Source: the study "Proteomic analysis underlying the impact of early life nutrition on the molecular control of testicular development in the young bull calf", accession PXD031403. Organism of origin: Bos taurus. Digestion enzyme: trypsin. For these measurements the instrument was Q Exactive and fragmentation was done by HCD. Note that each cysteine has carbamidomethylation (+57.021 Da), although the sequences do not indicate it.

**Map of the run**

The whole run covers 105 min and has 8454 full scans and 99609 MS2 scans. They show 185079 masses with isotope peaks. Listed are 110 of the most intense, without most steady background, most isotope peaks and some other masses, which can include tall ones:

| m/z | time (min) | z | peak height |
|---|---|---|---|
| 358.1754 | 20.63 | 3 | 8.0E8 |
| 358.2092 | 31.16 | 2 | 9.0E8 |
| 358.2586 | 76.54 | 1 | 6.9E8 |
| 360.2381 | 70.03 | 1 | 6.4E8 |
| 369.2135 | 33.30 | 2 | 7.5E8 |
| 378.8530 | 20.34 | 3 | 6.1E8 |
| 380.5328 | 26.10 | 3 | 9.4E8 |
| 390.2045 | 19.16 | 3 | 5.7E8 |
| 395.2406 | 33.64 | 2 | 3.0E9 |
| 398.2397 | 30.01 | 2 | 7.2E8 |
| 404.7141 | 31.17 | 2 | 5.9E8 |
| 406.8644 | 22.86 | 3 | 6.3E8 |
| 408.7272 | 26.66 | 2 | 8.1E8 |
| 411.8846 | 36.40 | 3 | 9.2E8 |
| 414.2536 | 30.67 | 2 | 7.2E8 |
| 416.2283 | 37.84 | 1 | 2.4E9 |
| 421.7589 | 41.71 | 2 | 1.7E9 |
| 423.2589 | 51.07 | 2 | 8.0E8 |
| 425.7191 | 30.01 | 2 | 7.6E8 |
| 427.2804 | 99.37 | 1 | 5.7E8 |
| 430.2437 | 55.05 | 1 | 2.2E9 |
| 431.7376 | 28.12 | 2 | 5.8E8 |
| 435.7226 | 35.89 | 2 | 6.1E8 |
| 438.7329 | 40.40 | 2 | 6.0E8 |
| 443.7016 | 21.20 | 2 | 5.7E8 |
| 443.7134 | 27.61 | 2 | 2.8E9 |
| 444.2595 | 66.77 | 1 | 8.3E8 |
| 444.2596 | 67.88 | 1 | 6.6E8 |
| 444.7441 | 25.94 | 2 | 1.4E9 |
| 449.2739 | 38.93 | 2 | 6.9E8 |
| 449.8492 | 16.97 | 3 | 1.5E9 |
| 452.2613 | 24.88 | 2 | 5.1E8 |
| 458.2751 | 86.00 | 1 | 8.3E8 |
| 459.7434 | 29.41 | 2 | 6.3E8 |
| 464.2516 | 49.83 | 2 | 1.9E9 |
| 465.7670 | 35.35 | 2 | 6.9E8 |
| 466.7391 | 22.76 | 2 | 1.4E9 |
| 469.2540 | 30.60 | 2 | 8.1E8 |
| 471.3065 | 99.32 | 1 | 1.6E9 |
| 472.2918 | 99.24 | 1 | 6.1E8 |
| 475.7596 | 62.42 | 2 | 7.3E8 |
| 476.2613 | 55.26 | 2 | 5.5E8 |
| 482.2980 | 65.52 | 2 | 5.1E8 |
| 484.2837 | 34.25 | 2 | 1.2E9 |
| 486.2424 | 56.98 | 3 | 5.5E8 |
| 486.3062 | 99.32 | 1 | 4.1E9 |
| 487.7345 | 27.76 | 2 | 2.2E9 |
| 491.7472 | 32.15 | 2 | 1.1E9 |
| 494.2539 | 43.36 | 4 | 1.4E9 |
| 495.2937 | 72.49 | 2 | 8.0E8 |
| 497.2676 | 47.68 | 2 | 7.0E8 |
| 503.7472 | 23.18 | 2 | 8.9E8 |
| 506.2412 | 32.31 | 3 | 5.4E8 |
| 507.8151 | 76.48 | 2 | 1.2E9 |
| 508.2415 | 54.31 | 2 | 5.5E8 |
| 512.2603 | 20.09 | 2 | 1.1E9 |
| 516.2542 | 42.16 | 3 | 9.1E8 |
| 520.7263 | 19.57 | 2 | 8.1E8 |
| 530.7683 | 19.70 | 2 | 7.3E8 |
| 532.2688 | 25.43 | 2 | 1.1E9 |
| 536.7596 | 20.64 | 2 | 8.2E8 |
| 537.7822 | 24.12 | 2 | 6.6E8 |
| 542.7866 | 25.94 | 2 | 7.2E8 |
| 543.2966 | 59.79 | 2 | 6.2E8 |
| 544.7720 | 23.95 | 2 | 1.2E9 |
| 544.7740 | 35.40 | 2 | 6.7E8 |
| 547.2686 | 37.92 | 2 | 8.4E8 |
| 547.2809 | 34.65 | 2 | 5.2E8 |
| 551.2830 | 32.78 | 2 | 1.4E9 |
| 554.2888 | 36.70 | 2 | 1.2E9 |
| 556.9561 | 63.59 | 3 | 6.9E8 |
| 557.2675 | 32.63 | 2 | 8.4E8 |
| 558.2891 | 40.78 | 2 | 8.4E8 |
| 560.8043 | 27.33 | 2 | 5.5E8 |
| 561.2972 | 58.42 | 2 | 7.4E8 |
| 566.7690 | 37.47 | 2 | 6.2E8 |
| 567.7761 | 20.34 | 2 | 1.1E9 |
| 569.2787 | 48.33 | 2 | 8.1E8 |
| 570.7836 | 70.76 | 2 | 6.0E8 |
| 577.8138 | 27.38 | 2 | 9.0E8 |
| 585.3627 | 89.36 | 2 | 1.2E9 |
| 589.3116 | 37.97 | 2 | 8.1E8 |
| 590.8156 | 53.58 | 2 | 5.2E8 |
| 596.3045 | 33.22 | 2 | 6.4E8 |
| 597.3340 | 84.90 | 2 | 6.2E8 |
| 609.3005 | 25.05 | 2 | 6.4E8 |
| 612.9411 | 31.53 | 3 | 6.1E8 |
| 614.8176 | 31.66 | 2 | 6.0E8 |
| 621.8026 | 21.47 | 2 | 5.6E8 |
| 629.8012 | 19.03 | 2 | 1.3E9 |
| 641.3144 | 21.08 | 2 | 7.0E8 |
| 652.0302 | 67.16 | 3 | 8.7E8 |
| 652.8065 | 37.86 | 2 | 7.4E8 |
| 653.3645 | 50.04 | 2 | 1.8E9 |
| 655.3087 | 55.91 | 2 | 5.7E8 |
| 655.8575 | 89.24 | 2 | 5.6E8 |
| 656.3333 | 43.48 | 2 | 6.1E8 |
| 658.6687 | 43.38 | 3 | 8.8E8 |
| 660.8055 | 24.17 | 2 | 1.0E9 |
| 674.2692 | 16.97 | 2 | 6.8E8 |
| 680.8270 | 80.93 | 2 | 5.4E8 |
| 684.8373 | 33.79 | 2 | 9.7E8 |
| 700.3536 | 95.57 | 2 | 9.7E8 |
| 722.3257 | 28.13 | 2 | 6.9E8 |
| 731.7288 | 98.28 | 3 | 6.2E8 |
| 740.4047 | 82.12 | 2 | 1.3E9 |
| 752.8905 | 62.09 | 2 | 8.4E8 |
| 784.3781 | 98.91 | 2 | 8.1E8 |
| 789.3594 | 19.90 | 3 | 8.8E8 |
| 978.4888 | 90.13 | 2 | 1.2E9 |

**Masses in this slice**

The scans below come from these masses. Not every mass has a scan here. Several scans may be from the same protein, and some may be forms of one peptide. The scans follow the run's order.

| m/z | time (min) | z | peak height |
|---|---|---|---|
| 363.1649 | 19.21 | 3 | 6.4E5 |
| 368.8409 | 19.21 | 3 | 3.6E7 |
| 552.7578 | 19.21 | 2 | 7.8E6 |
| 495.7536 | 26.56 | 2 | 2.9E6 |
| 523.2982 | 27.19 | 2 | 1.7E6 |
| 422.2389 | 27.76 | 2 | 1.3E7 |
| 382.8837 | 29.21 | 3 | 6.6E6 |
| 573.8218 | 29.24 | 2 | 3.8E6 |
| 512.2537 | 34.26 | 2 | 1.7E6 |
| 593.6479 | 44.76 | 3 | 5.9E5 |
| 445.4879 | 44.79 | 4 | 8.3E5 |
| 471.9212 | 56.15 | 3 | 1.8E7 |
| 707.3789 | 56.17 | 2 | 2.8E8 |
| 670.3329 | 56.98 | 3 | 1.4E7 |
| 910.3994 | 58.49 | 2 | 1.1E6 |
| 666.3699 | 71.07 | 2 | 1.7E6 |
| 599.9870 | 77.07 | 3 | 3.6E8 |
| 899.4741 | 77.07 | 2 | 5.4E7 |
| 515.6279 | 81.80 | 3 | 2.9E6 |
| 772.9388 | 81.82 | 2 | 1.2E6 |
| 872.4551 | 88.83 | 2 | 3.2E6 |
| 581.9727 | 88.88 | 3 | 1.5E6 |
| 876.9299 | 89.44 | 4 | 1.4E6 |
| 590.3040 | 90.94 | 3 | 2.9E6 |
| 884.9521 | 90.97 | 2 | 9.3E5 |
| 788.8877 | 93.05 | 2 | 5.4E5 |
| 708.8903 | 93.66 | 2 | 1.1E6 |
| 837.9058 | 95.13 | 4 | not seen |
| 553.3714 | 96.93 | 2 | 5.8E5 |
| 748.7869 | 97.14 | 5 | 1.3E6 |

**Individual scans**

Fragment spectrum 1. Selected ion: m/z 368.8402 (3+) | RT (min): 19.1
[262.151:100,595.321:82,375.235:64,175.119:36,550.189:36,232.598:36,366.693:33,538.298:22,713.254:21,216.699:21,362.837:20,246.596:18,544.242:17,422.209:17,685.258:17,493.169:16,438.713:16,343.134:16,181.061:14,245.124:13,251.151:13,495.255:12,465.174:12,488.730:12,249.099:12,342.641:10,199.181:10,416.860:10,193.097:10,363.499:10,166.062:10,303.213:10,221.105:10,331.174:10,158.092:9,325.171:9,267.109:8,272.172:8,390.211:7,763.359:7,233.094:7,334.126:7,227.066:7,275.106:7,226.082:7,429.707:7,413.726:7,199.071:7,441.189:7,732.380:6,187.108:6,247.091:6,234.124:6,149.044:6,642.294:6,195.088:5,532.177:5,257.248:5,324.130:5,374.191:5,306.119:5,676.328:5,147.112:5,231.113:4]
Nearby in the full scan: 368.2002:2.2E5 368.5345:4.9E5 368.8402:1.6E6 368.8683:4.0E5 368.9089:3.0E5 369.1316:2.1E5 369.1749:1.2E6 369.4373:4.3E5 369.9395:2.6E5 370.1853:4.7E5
Matched peaks: 175.119 (y1 +R), 262.151 (y2 +S), 375.235 (y3 +I), 538.298 (y4 +Y), 595.321 (y5 +G), 732.380 (y6 +H), 366.693 (y6^2), 488.730 (y8^2 +DE), 158.092 (y1-NH3), 245.124 (y2-NH3), 422.209 (y7-H2O^2), 226.082 (b2-H2O), 227.066 (b2-NH3), 493.169 (b4-NH3), 246.596 (b4-H2O^2), 550.189 (b5-NH3), 275.106 (b5-H2O^2), 713.254 (b6-NH3), 362.837 (prec-H2O^3), 195.088 (internal HG), 249.099 (internal EH-H2O), 267.109 (internal EH), 306.119 (internal EHG-H2O), 324.130 (internal EHG)
Proposed peptide: QDEHGYISR
Assignment confidence: 0.99
Source protein: Heat shock protein beta-1 (HSPB1, Q3T149)

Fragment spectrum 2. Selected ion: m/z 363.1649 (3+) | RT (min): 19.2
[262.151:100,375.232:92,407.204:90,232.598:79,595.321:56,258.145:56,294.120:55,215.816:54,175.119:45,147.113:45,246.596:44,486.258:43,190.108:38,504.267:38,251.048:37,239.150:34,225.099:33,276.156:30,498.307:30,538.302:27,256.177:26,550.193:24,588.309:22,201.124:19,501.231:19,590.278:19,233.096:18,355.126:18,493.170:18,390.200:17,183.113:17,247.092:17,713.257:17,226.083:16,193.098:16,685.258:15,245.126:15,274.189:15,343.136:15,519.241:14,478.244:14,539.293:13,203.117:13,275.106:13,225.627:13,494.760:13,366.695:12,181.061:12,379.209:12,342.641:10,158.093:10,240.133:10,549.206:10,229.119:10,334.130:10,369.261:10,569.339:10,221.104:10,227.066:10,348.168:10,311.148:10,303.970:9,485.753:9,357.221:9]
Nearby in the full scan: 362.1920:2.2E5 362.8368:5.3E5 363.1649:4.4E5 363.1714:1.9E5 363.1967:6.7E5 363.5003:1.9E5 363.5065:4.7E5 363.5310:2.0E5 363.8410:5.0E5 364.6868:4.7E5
Against scan 1, the neutral mass is about 17.03 Da lighter. The peaks in common include scan 1's y1, y2, y3, y4, y5 and y6^2.
Matched peaks: 175.119 (y1 +R), 262.151 (y2 +S), 375.232 (y3 +I), 538.302 (y4 +Y), 595.321 (y5 +G), 366.695 (y6^2 +H), 227.066 (b2 +(-17.03)-QD), 493.170 (b4 +EH), 247.092 (b4^2), 550.193 (b5 +G), 713.257 (b6 +Y), 158.093 (y1-NH3), 245.126 (y2-NH3), 357.221 (y3-H2O), 685.258 (a6)
Proposed peptide: (-17.03)-QDEHGYISR
Assignment confidence: 0.99
Source protein: Heat shock protein beta-1 (HSPB1, Q3T149)

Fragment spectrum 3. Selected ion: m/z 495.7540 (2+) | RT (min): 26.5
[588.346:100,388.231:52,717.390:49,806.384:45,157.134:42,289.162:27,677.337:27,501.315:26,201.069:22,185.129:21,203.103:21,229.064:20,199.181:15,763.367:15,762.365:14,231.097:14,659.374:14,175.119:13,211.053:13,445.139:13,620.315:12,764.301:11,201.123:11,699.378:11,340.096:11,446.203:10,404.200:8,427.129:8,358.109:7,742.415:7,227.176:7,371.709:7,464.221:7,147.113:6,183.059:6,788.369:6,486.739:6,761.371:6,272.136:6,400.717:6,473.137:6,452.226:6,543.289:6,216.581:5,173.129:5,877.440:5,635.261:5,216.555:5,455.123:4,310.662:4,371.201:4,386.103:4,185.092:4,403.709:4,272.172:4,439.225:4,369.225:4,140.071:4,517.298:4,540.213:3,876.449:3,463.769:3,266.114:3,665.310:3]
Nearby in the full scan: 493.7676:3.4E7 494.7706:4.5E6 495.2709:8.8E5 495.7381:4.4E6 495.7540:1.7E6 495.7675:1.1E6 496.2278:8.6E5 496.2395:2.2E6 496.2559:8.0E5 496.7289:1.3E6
Matched peaks: 175.119 (y1 +R), 289.162 (y2 +N), 452.226 (y3 +Y), 620.315 (y5 +PA), 310.662 (y5^2), 677.337 (y6 +G), 806.384 (y7 +E), 185.129 (b2 +AI), 272.136 (y2-NH3), 788.369 (y7-H2O), 157.134 (a2), 446.203 (internal PAYN)
Proposed peptide: AIEGPAYNR
Assignment confidence: 0.99
Source protein: Heat shock protein beta-1 (HSPB1, Q3T149)

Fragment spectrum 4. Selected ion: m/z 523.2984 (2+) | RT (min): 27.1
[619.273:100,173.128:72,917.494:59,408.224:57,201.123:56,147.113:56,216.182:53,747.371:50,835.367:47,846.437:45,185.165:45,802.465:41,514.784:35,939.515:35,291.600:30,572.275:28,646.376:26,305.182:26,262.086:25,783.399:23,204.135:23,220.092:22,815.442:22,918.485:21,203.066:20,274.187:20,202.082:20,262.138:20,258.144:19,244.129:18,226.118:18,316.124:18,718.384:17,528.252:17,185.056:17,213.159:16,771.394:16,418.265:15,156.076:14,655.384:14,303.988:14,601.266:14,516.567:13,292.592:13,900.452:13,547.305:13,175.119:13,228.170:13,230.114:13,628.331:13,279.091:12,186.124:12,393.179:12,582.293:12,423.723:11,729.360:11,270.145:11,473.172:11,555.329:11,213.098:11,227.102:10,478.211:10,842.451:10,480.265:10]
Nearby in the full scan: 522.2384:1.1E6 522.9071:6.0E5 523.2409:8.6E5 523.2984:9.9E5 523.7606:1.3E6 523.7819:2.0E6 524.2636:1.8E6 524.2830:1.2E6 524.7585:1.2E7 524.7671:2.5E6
Matched peaks: 147.113 (y1 +K), 204.135 (y2 +G), 305.182 (y3 +T), 418.265 (y4 +I), 547.305 (y5 +E), 646.376 (y6 +V), 802.465 (y8 +GV), 917.494 (y9 +D), 244.129 (b2 +KD), 628.331 (b6), 186.124 (y2-H2O), 226.118 (b2-H2O), 227.102 (b2-NH3), 514.784 (prec-NH3^2)
Proposed peptide: KDGVVEITGK
Assignment confidence: 0.99
Source protein: Heat shock protein beta-1 (HSPB1, Q3T149)

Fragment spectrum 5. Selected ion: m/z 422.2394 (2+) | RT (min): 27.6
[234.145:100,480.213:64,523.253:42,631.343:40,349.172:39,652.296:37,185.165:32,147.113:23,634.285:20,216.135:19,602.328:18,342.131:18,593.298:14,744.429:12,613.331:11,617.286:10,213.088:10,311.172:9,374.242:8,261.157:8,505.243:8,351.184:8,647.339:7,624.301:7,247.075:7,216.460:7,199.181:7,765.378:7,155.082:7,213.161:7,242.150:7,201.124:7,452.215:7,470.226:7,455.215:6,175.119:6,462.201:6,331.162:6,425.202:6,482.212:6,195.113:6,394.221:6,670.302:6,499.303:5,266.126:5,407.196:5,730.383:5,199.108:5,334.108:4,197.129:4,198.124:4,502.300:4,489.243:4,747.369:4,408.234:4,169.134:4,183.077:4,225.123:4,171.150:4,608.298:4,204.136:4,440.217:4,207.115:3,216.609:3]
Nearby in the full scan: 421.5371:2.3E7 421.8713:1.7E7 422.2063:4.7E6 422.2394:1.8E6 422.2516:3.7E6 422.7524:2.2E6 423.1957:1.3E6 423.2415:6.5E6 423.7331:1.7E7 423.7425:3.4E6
Matched peaks: 147.113 (y1 +K), 204.136 (y2 +G), 261.157 (y3 +G), 195.113 (y5^2 +AG), 602.328 (y8 +AAA), 242.150 (b3 +AVA)
Proposed peptide: AVAAAAAGGGK
Assignment confidence: 0.25
Also possible: LQLQADR (0.20); anything else (0.55)
Source protein: Transcriptional adapter (G3MYD1), if the peptide is right

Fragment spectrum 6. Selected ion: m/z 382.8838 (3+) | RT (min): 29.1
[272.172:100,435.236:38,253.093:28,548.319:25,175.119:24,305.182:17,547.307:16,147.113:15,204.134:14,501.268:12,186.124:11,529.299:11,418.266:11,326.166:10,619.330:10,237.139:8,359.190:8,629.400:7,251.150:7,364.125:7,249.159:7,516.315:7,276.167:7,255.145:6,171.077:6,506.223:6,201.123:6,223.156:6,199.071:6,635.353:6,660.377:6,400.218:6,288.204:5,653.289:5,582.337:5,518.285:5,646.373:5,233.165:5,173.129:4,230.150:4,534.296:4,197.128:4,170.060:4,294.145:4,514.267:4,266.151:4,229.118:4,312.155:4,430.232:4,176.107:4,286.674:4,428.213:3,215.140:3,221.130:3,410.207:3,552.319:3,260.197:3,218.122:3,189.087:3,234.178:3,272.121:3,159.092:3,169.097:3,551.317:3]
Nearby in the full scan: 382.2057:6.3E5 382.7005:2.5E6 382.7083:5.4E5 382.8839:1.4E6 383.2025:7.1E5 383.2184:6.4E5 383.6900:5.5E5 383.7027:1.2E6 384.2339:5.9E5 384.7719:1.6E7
Against scan 4, this peptide measures about 101.05 Da heavier. The peaks in common include that scan's y1, y2, y3, y4, y5 and y6.
Matched peaks: 147.113 (y1 +K), 204.134 (y2 +G), 305.182 (y3 +T), 418.266 (y4 +I), 547.307 (y5 +E), 646.373 (y6 +V), 230.150 (b2 +TK), 501.268 (b5 +DGV), 186.124 (y2-H2O), 201.123 (y4-NH3^2), 529.299 (y5-H2O)
Proposed peptide: TKDGVVEITGK
Assignment confidence: 0.99
Source protein: Heat shock protein beta-1 (HSPB1, Q3T149)

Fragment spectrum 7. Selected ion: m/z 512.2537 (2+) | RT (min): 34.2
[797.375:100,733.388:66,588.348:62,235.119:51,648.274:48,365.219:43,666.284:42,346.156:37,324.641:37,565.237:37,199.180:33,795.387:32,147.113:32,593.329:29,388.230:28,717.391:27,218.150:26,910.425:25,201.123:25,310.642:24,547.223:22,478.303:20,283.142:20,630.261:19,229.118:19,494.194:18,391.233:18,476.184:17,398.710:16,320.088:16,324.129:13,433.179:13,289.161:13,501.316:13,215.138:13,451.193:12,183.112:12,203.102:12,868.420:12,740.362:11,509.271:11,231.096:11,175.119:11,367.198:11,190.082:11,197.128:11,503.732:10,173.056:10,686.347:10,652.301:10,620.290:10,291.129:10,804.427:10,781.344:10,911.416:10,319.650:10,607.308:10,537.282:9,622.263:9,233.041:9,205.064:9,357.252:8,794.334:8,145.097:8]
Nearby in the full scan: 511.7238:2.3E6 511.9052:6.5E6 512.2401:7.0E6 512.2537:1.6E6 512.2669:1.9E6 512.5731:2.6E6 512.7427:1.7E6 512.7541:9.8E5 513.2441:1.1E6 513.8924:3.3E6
Matched peaks: 147.113 (y1 +K), 391.233 (y3 +PF), 607.308 (y5 +SE), 795.387 (y7 +ST), 229.118 (b2 +LD), 201.123 (a2)
Proposed peptide: LDSTSEPFK
Assignment confidence: 0.90
Source protein: TSC22 domain family member 1 (TSC22D1, F1N4X3)
Probably mixed in: HPESNTAGM(+15.99)DIFAK, charge 3, m/z 511.91; its peaks: 218.150 (y2), 235.119 (b2), 365.219 (y3), 451.193 (b4), 478.303 (y4), 565.237 (b5), 593.329 (y5), 666.284 (b6), 740.362 (y6), 868.420 (y8)

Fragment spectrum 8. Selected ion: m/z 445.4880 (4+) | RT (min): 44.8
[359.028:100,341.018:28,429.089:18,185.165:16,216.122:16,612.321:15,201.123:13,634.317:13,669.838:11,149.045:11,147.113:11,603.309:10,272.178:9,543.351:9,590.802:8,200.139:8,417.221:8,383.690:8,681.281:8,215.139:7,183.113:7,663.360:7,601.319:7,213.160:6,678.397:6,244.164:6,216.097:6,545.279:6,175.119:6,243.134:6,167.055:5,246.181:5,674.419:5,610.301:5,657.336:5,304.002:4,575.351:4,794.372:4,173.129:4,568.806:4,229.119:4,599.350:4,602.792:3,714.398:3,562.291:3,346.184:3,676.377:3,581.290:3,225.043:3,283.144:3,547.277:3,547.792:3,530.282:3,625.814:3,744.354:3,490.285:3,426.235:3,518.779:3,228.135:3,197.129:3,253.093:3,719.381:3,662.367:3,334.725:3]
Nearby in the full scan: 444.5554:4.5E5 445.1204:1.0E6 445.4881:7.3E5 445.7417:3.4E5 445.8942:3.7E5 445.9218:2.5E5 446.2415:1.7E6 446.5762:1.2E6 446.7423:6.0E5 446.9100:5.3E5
Matched peaks: 175.119 (y1 +R), 530.282 (y4 +HFA), 601.319 (y5 +A), 714.398 (y6 +I), 426.235 (y7^2 +H), 518.779 (y9^2 +GQ), 346.184 (y9^3), 562.291 (y10^2 +S), 590.802 (y11^2 +G), 634.317 (y12^2 +S), 669.838 (y13^2 +A), 213.160 (b2 +VL), 185.165 (a2)
Proposed peptide: VLEVASGSGQHIAHFAR
Assignment confidence: 0.99
Source protein: Methyltransferase-like 26 (METTL26, Q32KX8)

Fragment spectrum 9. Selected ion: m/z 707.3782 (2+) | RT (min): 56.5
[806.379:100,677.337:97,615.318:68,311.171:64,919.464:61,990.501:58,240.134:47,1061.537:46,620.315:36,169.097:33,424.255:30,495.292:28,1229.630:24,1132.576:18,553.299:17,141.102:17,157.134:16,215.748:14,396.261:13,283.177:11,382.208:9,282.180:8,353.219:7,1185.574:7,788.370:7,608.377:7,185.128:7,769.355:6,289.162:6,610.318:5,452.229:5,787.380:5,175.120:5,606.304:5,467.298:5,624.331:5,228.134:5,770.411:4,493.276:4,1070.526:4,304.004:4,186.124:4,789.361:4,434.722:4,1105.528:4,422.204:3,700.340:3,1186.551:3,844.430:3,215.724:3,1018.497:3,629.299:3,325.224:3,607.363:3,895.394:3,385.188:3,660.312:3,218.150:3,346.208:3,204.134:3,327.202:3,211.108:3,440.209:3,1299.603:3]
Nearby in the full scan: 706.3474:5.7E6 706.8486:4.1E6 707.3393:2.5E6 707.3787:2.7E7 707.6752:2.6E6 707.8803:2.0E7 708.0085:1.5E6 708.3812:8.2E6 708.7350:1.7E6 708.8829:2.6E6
Against scan 3, this peptide measures about 423.25 Da heavier. Shared peaks include scan 3's b2, y1, y2, y3, y5, y6 and y7.
Matched peaks: 175.120 (y1 +R), 289.162 (y2 +N), 452.229 (y3 +Y), 620.315 (y5 +PA), 677.337 (y6 +G), 806.379 (y7 +E), 919.464 (y8 +I), 990.501 (y9 +A), 1061.537 (y10 +A), 1132.576 (y11 +A), 1229.630 (y12 +P), 615.318 (y12^2), 185.128 (b2 +AL), 282.180 (b3 +P), 353.219 (b4 +A), 424.255 (b5 +A), 495.292 (b6 +A), 608.377 (b7 +I), 660.312 (y6-NH3), 788.370 (y7-H2O), 789.361 (y7-NH3), 157.134 (a2), 325.224 (a4), 396.261 (a5), 467.298 (a6), 141.102 (internal PA-CO), 169.097 (internal PA), 240.134 (internal PAA), 311.171 (internal PAAA), 327.202 (internal AAAI), 553.299 (internal PAAAIE)
Proposed peptide: ALPAAAIEGPAYNR
Assignment confidence: 0.99
Source protein: Heat shock protein beta-1 (HSPB1, Q3T149)
Probably mixed in: HTFSGVASVESSSGEAFHVGK, charge 3, m/z 707.34; its peaks: 204.134 (y2), 700.340 (b7), 844.430 (y8), 1018.497 (y10), 1105.528 (y11)

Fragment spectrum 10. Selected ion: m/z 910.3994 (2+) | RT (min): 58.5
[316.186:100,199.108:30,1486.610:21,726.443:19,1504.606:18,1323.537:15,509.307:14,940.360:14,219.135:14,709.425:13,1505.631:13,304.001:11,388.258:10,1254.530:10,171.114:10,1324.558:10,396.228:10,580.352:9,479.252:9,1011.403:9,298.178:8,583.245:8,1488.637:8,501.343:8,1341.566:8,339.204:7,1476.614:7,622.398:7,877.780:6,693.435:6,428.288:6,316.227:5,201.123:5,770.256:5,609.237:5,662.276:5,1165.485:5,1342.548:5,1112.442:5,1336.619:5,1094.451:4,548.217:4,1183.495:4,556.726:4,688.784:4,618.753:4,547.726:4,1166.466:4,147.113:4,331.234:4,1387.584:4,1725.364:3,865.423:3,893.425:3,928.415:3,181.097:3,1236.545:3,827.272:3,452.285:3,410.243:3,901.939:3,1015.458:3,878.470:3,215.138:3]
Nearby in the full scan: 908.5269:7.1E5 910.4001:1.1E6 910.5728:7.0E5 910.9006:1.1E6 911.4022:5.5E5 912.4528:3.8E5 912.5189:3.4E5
Matched peaks: 219.135 (y2 +TV), 316.186 (y3 +P), 479.252 (y4 +Y), 770.256 (b6), 827.272 (b7 +G), 940.360 (b8 +I), 1011.403 (b9 +A), 1112.442 (b10 +T), 556.726 (b10^2), 1183.495 (b11 +A), 1254.530 (b12 +A), 1341.566 (b13 +S), 1504.606 (b14 +Y), 201.123 (y2-H2O), 298.178 (y3-H2O), 1094.451 (b10-H2O), 547.726 (b10-H2O^2), 548.217 (b10-NH3^2), 1165.485 (b11-H2O), 1166.466 (b11-NH3), 583.245 (b11-H2O^2), 618.753 (b12-H2O^2), 1323.537 (b13-H2O), 662.276 (b13-H2O^2), 1486.610 (b14-H2O), 1476.614 (a14), 171.114 (internal GI), 181.097 (internal PT-H2O), 199.108 (internal PT)
Proposed peptide: DQNN(+0.98)HCGIATAASYPTV
Assignment confidence: 0.40
Also possible: DQN(+0.98)NHCGIATAASYPTV (0.40); DQ(+0.98)NNHCGIATAASYPTV (0.20)
Source protein: Procathepsin L (CTSL, P25975) (or a close relative)

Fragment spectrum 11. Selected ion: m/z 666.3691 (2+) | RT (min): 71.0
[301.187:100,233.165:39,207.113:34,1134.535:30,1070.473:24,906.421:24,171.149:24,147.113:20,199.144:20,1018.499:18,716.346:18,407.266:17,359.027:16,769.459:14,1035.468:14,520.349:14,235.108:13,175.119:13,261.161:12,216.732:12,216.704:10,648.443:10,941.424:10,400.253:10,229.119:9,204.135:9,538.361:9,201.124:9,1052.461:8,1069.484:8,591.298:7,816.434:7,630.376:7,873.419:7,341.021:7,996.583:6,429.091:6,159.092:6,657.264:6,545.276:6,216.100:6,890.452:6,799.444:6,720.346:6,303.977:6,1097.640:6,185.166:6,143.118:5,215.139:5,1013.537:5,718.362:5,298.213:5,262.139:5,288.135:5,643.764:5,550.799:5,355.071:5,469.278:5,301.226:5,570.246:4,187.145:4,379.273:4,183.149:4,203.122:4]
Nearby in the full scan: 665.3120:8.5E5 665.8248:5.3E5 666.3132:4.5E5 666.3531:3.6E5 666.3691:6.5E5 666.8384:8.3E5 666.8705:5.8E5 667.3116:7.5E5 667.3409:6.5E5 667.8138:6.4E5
Matched peaks: 147.113 (y1 +K), 204.135 (y2 +G), 301.187 (y3 +P), 400.253 (y4 +V), 769.459 (y8), 996.583 (y11 +GGL), 1097.640 (y12 +T), 235.108 (b2 +SF), 545.276 (b6-H2O), 1013.537 (b11-H2O), 207.113 (a2), 216.100 (internal TGG)
Proposed peptide: SFTGGLGQLAVPGK
Assignment confidence: 0.99
Source protein: TSC22 domain family member 4 (TSC22D4, E1BFH5)
Probably mixed in: VVVEWELTDDK, charge 2, m/z 666.84; its peaks: 199.144 (b2), 262.139 (y2), 298.213 (b3), 591.298 (y5), 906.421 (y7), 1035.468 (y8), 1134.535 (y9)

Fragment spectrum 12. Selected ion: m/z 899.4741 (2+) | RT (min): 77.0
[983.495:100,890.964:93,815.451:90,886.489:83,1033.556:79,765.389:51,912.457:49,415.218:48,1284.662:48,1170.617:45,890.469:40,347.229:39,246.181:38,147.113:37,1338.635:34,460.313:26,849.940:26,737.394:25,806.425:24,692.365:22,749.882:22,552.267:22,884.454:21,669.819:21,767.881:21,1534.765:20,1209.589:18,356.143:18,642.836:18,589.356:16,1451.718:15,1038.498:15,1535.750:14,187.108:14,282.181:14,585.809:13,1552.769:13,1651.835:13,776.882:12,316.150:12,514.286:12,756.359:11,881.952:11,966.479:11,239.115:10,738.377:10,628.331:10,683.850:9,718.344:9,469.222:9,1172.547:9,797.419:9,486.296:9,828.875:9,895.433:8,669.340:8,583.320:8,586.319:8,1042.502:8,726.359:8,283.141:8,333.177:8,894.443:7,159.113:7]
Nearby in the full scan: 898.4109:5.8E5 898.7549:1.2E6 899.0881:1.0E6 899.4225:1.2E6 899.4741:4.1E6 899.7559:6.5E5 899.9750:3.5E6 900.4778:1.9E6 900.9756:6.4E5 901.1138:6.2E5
Matched peaks: 147.113 (y1 +K), 246.181 (y2 +V), 347.229 (y3 +T), 460.313 (y4 +L), 589.356 (y5 +E), 815.451 (y7 +PE), 886.489 (y8 +A), 1033.556 (y9 +F), 1170.617 (y10 +H), 585.809 (y10^2), 1284.662 (y11 +N), 642.836 (y11^2), 692.365 (y12^2 +V), 749.882 (y13^2 +D), 806.425 (y14^2 +L), 849.940 (y15^2 +S), 187.108 (b2 +VS), 415.218 (b4 +LD), 514.286 (b5 +V), 628.331 (b6 +N), 765.389 (b7 +H), 912.457 (b8 +F), 983.495 (b9 +A), 1209.589 (b11 +PE), 1338.635 (b12 +E), 669.819 (b12^2), 1451.718 (b13 +L), 726.359 (b13^2), 1552.769 (b14 +T), 776.882 (b14^2), 1651.835 (b15 +V), 683.850 (y12-NH3^2), 797.419 (y14-H2O^2), 282.181 (b3-H2O), 894.443 (b8-H2O), 895.433 (b8-NH3), 1534.765 (b14-H2O), 1535.750 (b14-NH3), 767.881 (b14-H2O^2), 159.113 (a2), 486.296 (a5), 737.394 (a7), 890.469 (prec-H2O^2), 890.964 (prec-NH3^2), 316.150 (internal SLD), 356.143 (internal PEE)
Proposed peptide: VSLDVNHFAPEELTVK
Assignment confidence: 0.99
Source protein: Heat shock protein beta-1 (HSPB1, Q3T149)

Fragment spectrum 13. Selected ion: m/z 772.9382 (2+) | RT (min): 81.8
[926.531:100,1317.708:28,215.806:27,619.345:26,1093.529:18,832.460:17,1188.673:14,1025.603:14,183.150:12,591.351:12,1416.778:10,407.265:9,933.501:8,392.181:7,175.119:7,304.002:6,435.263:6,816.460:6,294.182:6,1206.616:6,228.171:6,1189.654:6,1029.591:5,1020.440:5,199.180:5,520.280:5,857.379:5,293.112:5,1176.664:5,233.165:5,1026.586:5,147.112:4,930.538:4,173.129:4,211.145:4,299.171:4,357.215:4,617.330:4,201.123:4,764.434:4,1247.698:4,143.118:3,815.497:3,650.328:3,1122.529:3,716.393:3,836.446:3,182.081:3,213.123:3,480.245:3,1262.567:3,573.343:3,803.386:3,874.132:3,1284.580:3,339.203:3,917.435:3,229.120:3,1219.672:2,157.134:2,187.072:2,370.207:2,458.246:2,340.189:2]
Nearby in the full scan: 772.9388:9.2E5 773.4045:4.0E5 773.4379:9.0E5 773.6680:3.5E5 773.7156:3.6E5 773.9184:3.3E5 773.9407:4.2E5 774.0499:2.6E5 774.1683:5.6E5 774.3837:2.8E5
Matched peaks: 175.119 (y1 +R), 617.330 (y5), 926.531 (y8 +PLV), 1025.603 (y9 +V), 1188.673 (y10 +Y), 1317.708 (y11 +E), 1416.778 (y12 +V), 228.171 (b2 +KV), 357.215 (b3 +E), 520.280 (b4 +Y), 619.345 (b5 +V), 716.393 (b6 +P), 211.145 (b2-NH3), 339.203 (b3-H2O), 340.189 (b3-NH3), 591.351 (a5), 764.434 (prec-NH3^2), 201.123 (internal VE-CO), 229.120 (internal VE), 293.112 (internal EY), 392.181 (internal VEY)
Proposed peptide: KVEYVPLVEEALR
Assignment confidence: 0.99
Source protein: Acyl-CoA synthetase short-chain family member 3, mitochondrial (ACSS3, A7MB45)
Probably mixed in: AVQAFVDGSAIQVLK, charge 2, m/z 773.44; its peaks: 147.112 (y1), 299.171 (b3), 370.207 (b4), 815.497 (y8), 1029.591 (y10), 1176.664 (y11), 1247.698 (y12)

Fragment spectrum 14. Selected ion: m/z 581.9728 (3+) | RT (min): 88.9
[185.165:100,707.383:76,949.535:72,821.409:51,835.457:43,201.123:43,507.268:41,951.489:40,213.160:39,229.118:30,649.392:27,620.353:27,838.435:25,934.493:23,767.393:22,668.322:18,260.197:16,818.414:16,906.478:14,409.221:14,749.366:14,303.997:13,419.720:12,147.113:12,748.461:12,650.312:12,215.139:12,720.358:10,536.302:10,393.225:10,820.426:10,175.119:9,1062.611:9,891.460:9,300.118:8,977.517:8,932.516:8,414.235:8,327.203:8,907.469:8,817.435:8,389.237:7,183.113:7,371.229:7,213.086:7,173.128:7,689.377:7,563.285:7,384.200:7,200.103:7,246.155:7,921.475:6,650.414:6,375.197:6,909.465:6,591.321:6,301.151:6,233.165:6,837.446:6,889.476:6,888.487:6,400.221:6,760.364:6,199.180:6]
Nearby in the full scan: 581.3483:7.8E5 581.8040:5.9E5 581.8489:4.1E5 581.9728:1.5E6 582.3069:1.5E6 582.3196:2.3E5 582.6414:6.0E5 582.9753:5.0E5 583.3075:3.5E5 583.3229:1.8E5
Matched peaks: 175.119 (y1 +R), 246.155 (y2 +A), 393.225 (y3 +F), 507.268 (y4 +N), 620.353 (y5 +L), 707.383 (y6 +S), 906.478 (y8 +AQ), 977.517 (y9 +A), 300.118 (b3 +SPD), 668.322 (b7), 767.393 (b8 +V), 838.435 (b9 +A), 909.465 (b10 +A), 689.377 (y6-H2O), 817.435 (y7-H2O), 818.414 (y7-NH3), 409.221 (y7-H2O^2), 650.312 (b7-H2O), 820.426 (b9-H2O), 891.460 (b10-H2O), 371.229 (internal LGTV), 400.221 (internal AQSL)
Proposed peptide: SPDPLGTVAAQSLNFAR
Assignment confidence: 0.99
Source protein: TSC22 domain family member 4 (TSC22D4, E1BFH5)
Probably mixed in: VLNSVLFELK, charge 2, m/z 581.35; its peaks: 147.113 (y1), 213.160 (b2), 260.197 (y2), 327.203 (b3), 389.237 (y3), 414.235 (b4), 649.392 (y5), 748.461 (y6), 949.535 (y8)

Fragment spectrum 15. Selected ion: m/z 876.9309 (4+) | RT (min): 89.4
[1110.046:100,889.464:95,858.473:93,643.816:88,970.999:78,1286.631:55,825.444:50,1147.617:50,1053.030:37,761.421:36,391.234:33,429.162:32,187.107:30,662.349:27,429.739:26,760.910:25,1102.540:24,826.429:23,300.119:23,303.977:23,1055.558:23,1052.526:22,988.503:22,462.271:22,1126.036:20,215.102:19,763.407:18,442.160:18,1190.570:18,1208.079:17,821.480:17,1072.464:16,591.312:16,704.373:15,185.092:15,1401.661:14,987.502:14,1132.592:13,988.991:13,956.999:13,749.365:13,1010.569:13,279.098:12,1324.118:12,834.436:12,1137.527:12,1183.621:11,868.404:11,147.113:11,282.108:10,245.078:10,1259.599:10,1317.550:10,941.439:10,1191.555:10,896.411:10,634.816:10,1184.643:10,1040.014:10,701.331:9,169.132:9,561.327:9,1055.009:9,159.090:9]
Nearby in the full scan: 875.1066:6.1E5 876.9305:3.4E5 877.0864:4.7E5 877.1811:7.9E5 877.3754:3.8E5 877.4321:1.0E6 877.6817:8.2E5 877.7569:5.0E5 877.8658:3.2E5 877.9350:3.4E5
Matched peaks: 147.113 (y1 +K), 391.234 (y3 +PF), 462.271 (y4 +A), 591.312 (y5 +E), 662.349 (y6 +A), 761.421 (y7 +V), 858.473 (y8 +P), 429.739 (y8^2), 987.502 (y9 +E), 1102.540 (y10 +D), 1286.631 (y12 +PS), 643.816 (y12^2), 1401.661 (y13 +D), 701.331 (y13^2), 1010.569 (b9), 1147.617 (b10 +H), 704.373 (b12^2 +PY), 760.910 (b13^2 +L), 825.444 (b14^2 +E), 889.464 (b15^2 +Q), 970.999 (b16^2 +Y), 1052.526 (b17^2 +Y), 1110.046 (b18^2 +D), 1259.599 (b21^2 +PSD), 1324.118 (b22^2 +E), 634.816 (y12-H2O^2), 185.092 (internal PS), 245.078 (internal DE), 279.098 (internal YD), 282.108 (internal DPS-H2O), 300.119 (internal DPS), 429.162 (internal PSDE), 442.160 (internal YYD), 1053.030 (b17^2 isotope)
Proposed peptide: RIEVEQALAHPYLEQYYDPSDEPVAEAPFK
Assignment confidence: 0.99
Source protein: Mitogen-activated protein kinase 1 (MAPK1, P46196)

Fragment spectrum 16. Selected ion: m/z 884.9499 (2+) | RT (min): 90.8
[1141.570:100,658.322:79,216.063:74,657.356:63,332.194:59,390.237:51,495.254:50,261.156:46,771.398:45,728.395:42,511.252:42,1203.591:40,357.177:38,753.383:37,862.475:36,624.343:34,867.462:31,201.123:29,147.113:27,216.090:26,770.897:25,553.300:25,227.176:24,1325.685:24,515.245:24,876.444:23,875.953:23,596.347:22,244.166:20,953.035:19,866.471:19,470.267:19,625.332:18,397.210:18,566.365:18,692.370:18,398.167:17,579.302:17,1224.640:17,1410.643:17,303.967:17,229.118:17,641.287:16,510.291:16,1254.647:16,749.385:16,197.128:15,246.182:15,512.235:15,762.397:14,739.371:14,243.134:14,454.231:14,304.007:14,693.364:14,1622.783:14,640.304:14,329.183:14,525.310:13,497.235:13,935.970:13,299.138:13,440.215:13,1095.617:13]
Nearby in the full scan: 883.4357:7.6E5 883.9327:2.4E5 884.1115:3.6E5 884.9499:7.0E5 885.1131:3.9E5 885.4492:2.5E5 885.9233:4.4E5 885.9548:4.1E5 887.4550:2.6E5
Matched peaks: 147.113 (y1 +K), 246.182 (y2 +V), 1095.617 (y9), 1224.640 (y10 +E), 1325.685 (y11 +T), 770.897 (y13^2 +NT), 229.118 (b2 +DI), 1410.643 (b12), 1622.783 (b14 +IV), 762.397 (y13-NH3^2), 201.123 (a2), 875.953 (prec-H2O^2), 876.444 (prec-NH3^2), 771.398 (y13^2 isotope)
Proposed peptide: DINTTEEHVLEEIVK
Assignment confidence: 0.99
Source protein: Acyl-CoA synthetase short-chain family member 3, mitochondrial (ACSS3, A7MB45)

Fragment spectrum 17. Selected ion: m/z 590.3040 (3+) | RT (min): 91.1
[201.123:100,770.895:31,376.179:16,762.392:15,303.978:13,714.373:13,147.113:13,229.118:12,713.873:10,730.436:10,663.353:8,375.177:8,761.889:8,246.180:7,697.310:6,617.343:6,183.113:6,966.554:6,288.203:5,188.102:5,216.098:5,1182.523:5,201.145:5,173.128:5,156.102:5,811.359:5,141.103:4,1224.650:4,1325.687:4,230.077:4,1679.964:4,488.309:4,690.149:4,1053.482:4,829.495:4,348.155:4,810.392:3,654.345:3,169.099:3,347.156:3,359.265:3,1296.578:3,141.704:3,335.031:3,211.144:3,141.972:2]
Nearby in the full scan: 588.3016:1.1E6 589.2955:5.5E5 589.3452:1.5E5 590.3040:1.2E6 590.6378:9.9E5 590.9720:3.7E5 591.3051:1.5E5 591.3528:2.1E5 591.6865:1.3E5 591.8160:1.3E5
Same neutral mass as scan 16, in a different charge state and at about the same time. The peaks in common include scan 16's b2, y1, y2, y10, y11 and y13^2.
Matched peaks: 147.113 (y1 +K), 246.180 (y2 +V), 359.265 (y3 +I), 488.309 (y4 +E), 617.343 (y5 +E), 730.436 (y6 +L), 829.495 (y7 +V), 966.554 (y8 +H), 1224.650 (y10 +EE), 1325.687 (y11 +T), 663.353 (y11^2), 713.873 (y12^2 +T), 770.895 (y13^2 +N), 229.118 (b2 +DI), 654.345 (y11-H2O^2), 761.889 (y13-H2O^2), 762.392 (y13-NH3^2), 697.310 (b12-NH3^2), 201.123 (a2), 188.102 (internal NT-CO), 216.098 (internal NT), 714.373 (y12^2 isotope)
Proposed peptide: DINTTEEHVLEEIVK
Assignment confidence: 0.99
Source protein: Acyl-CoA synthetase short-chain family member 3, mitochondrial (ACSS3, A7MB45)

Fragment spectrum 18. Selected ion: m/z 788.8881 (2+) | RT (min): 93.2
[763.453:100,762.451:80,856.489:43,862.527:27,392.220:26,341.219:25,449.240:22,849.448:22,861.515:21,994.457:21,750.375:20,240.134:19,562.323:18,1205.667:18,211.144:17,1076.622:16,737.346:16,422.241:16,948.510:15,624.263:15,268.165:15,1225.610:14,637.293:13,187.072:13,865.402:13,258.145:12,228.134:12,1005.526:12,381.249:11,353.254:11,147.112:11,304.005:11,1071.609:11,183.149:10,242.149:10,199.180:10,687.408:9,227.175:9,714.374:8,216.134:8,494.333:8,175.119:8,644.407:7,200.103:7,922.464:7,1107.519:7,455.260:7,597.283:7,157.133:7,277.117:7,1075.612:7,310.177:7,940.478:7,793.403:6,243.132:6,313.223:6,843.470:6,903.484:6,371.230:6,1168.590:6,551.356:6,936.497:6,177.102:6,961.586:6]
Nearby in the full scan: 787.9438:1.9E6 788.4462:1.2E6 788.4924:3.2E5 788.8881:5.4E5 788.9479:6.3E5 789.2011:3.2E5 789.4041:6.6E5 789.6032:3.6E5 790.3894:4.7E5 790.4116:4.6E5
Matched peaks: 940.478 (y9), 637.293 (b6), 750.375 (b7 +L), 849.448 (b8 +V), 948.510 (b9 +V), 1005.526 (b10 +G), 1168.590 (b11 +Y), 1225.610 (b12 +G), 187.072 (y2-H2O), 922.464 (y9-H2O)
Proposed peptide: DLDHGVLVVGYGFEG
Assignment confidence: 0.90
Source protein: Procathepsin L (CTSL, P25975) (or a close relative)

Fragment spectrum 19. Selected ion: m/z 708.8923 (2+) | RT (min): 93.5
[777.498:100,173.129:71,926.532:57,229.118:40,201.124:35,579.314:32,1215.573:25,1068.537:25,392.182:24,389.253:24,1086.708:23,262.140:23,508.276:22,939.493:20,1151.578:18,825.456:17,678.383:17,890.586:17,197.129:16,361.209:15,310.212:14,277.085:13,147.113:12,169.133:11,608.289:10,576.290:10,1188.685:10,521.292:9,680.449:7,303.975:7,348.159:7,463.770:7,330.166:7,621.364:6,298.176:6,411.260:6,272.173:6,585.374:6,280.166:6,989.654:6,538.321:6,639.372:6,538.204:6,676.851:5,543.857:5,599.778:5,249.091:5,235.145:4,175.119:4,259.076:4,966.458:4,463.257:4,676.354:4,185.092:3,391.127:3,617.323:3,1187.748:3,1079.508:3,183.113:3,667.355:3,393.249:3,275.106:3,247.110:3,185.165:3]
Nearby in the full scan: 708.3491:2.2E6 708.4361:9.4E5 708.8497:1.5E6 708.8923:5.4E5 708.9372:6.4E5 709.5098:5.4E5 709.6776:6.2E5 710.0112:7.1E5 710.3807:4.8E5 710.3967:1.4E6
Compared with scan 13, the neutral mass is about 128.09 Da lighter. The peaks in common include scan 13's y1, y5 and y8. Shifted by that mass: scan 13's b3 to 229.118 (b2 here), b4 to 392.182 (b3 here).
Matched peaks: 175.119 (y1 +R), 617.323 (y5), 926.532 (y8 +PLV), 463.770 (y8^2), 229.118 (b2 +VE), 392.182 (b3 +Y), 201.124 (a2), 310.212 (internal VPL)
Proposed peptide: VEYVPLVEEALR
Assignment confidence: 0.90
Source protein: Acyl-CoA synthetase short-chain family member 3, mitochondrial (ACSS3, A7MB45)
Probably mixed in: TVM(+15.99)ENFVAFVDK, charge 2, m/z 708.35; its peaks: 147.113 (y1), 262.140 (y2), 348.159 (b3), 361.209 (y3), 508.276 (y4), 579.314 (y5), 678.383 (y6), 825.456 (y7), 939.493 (y8), 1068.537 (y9), 1215.573 (y10)

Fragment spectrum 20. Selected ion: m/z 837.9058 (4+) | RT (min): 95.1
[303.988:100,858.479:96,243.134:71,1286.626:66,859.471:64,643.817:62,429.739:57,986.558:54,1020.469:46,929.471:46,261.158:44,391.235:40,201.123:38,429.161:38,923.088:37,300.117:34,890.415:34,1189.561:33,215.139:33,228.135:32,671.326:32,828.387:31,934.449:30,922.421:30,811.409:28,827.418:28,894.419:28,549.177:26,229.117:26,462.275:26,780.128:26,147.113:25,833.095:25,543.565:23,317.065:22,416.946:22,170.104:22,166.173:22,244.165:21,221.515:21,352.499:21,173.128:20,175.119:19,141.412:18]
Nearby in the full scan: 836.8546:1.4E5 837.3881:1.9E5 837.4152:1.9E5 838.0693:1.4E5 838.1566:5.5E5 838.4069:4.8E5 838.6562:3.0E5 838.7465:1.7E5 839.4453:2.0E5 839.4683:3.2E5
Against scan 15, the neutral mass is about 156.10 Da lighter. Shared peaks include that scan's y1, y3, y4, y8, y8^2, y12 and y12^2. Moved by the same mass, divided by the ion's charge: scan 15's b15^2 to 811.409 (b14^2 here).
Matched peaks: 147.113 (y1 +K), 391.235 (y3 +PF), 462.275 (y4 +A), 858.479 (y8), 429.739 (y8^2), 1286.626 (y12), 643.817 (y12^2), 243.134 (b2 +IE), 811.409 (b14^2), 215.139 (a2), 300.117 (internal DPS), 429.161 (internal PSDE)
Proposed peptide: IEVEQALAHPYLEQYYDPSDEPVAEAPFK
Assignment confidence: 0.90
Source protein: Mitogen-activated protein kinase 1 (MAPK1, P46196)

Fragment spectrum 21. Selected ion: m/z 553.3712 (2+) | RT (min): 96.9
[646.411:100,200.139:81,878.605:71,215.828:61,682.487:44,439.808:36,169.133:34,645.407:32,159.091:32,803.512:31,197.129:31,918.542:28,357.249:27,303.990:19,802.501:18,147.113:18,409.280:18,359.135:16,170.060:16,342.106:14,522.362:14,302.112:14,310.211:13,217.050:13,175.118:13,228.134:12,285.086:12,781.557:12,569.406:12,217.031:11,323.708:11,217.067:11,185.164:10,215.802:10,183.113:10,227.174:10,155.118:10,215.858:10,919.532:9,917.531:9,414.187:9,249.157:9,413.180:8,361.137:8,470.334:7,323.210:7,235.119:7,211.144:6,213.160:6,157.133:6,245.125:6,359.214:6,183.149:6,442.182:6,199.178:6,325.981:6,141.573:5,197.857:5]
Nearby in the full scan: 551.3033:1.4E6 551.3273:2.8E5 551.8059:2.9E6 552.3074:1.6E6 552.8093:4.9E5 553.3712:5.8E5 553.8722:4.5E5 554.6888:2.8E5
Matched peaks: 147.113 (y1 +K), 357.249 (y3 +PI), 470.334 (y4 +L), 569.406 (y5 +V), 682.487 (y6 +I), 781.557 (y7 +V), 878.605 (y8 +P), 439.808 (y8^2), 228.134 (b2 +NI), 200.139 (a2), 310.211 (internal IPV), 409.280 (internal PVIV), 522.362 (internal PVIVL)
Proposed peptide: NIPVIVLPIK
Assignment confidence: 0.99
Source protein: Immunoglobulin superfamily member 3 (IGSF3, A0AAA9SW71)

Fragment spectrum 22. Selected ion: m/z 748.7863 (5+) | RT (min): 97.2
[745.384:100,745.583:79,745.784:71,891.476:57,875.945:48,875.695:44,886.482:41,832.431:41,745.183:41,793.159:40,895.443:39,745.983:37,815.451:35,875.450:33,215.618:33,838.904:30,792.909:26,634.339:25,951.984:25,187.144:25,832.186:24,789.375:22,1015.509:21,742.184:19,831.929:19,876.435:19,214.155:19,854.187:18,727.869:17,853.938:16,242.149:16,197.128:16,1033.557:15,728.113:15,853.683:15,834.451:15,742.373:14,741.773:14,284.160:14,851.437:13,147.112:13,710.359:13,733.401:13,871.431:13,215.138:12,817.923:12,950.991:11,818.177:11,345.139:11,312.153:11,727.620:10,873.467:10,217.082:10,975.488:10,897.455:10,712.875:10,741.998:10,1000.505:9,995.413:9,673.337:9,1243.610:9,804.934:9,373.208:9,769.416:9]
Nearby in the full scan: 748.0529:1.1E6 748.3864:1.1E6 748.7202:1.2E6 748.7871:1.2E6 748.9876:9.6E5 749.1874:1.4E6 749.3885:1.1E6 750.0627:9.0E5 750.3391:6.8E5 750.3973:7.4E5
Relative to scan 12, this peptide measures about 1941.96 Da heavier. Recurring here: scan 12's y1, y7, y8 and y9.
Matched peaks: 147.112 (y1 +K), 815.451 (y7), 886.482 (y8 +A), 1033.557 (y9 +F), 242.149 (b2 +QL), 710.359 (b19^3), 312.153 (b3-NH3), 214.155 (a2), 745.183 (prec-H2O^5), 745.384 (prec-NH3^5), 745.583 (prec-NH3^5 isotope), 745.784 (prec-NH3^5 2nd isotope), 745.983 (prec-NH3^5 3rd isotope)
Proposed peptide: QLSSGVSEIQQTADRWRVSLDVNHFAPEELTVK
Assignment confidence: 0.60
Also possible: anything else (0.40)
Source protein: Heat shock protein beta-1 (HSPB1, Q3T149), if the peptide is right

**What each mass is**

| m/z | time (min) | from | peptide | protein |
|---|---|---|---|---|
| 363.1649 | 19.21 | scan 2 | (-17.03)-QDEHGYISR | HSPB1 |
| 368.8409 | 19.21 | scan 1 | QDEHGYISR | HSPB1 |
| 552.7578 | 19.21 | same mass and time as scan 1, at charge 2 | QDEHGYISR | HSPB1 |
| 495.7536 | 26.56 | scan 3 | AIEGPAYNR | HSPB1 |
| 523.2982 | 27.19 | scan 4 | KDGVVEITGK | HSPB1 |
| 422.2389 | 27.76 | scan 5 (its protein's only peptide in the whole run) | AVAAAAAGGGK (only a guess) | Transcriptional adapter (G3MYD1), if the peptide is right (rests on one peptide) |
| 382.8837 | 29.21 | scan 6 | TKDGVVEITGK | HSPB1 |
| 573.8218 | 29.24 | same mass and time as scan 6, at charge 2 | TKDGVVEITGK | HSPB1 |
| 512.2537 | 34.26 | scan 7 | LDSTSEPFK | TSC22D1 |
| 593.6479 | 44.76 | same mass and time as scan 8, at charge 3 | VLEVASGSGQHIAHFAR | METTL26 |
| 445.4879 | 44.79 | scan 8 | VLEVASGSGQHIAHFAR | METTL26 |
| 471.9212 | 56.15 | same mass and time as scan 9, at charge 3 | ALPAAAIEGPAYNR | HSPB1 |
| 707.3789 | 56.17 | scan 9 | ALPAAAIEGPAYNR | HSPB1 |
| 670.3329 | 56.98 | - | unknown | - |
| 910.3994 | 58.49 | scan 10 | DQNN(+0.98)HCGIATAASYPTV (site uncertain) | CTSL (or a close relative) |
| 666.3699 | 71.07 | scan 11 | SFTGGLGQLAVPGK | TSC22D4 |
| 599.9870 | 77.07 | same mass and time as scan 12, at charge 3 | VSLDVNHFAPEELTVK | HSPB1 |
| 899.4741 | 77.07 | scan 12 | VSLDVNHFAPEELTVK | HSPB1 |
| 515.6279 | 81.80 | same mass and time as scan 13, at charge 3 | KVEYVPLVEEALR | ACSS3 |
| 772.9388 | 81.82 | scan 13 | KVEYVPLVEEALR | ACSS3 |
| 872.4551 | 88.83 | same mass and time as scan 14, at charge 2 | SPDPLGTVAAQSLNFAR | TSC22D4 |
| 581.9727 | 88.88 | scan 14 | SPDPLGTVAAQSLNFAR | TSC22D4 |
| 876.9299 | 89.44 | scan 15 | RIEVEQALAHPYLEQYYDPSDEPVAEAPFK | MAPK1 |
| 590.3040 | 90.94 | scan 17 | DINTTEEHVLEEIVK | ACSS3 |
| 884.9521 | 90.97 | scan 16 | DINTTEEHVLEEIVK | ACSS3 |
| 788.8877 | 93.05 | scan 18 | DLDHGVLVVGYGFEG | CTSL (or a close relative) |
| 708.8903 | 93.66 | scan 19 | VEYVPLVEEALR | ACSS3 |
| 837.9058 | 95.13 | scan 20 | IEVEQALAHPYLEQYYDPSDEPVAEAPFK | MAPK1 |
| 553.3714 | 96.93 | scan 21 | NIPVIVLPIK | IGSF3 |
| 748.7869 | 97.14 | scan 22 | QLSSGVSEIQQTADRWRVSLDVNHFAPEELTVK (uncertain) | HSPB1, if the peptide is right |

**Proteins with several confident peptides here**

- Scans 1, 2, 3, 4, 6, 9 and 12: 6 peptides of Heat shock protein beta-1 (HSPB1, Q3T149). These scans cover residues 58-71, 93-119 and 124-132 of its 201 residues. Scan 22 may belong here too.
- Scans 10 and 18: 2 peptides of Procathepsin L (CTSL, P25975). These scans cover residues 274-288 and 318-334 of its 334 residues. Each could also come from a close relative.
- Scans 11 and 14: 2 peptides of TSC22 domain family member 4 (TSC22D4, E1BFH5). These scans cover residues 179-192 and 299-315 of its 415 residues.
- Scans 13, 16, 17 and 19: 3 peptides of Acyl-CoA synthetase short-chain family member 3, mitochondrial (ACSS3, A7MB45). These scans cover residues 230-242 and 606-620 of its 686 residues.
- Scans 15 and 20: 2 peptides of Mitogen-activated protein kinase 1 (MAPK1, P46196). These scans cover residues 301-330 of its 360 residues.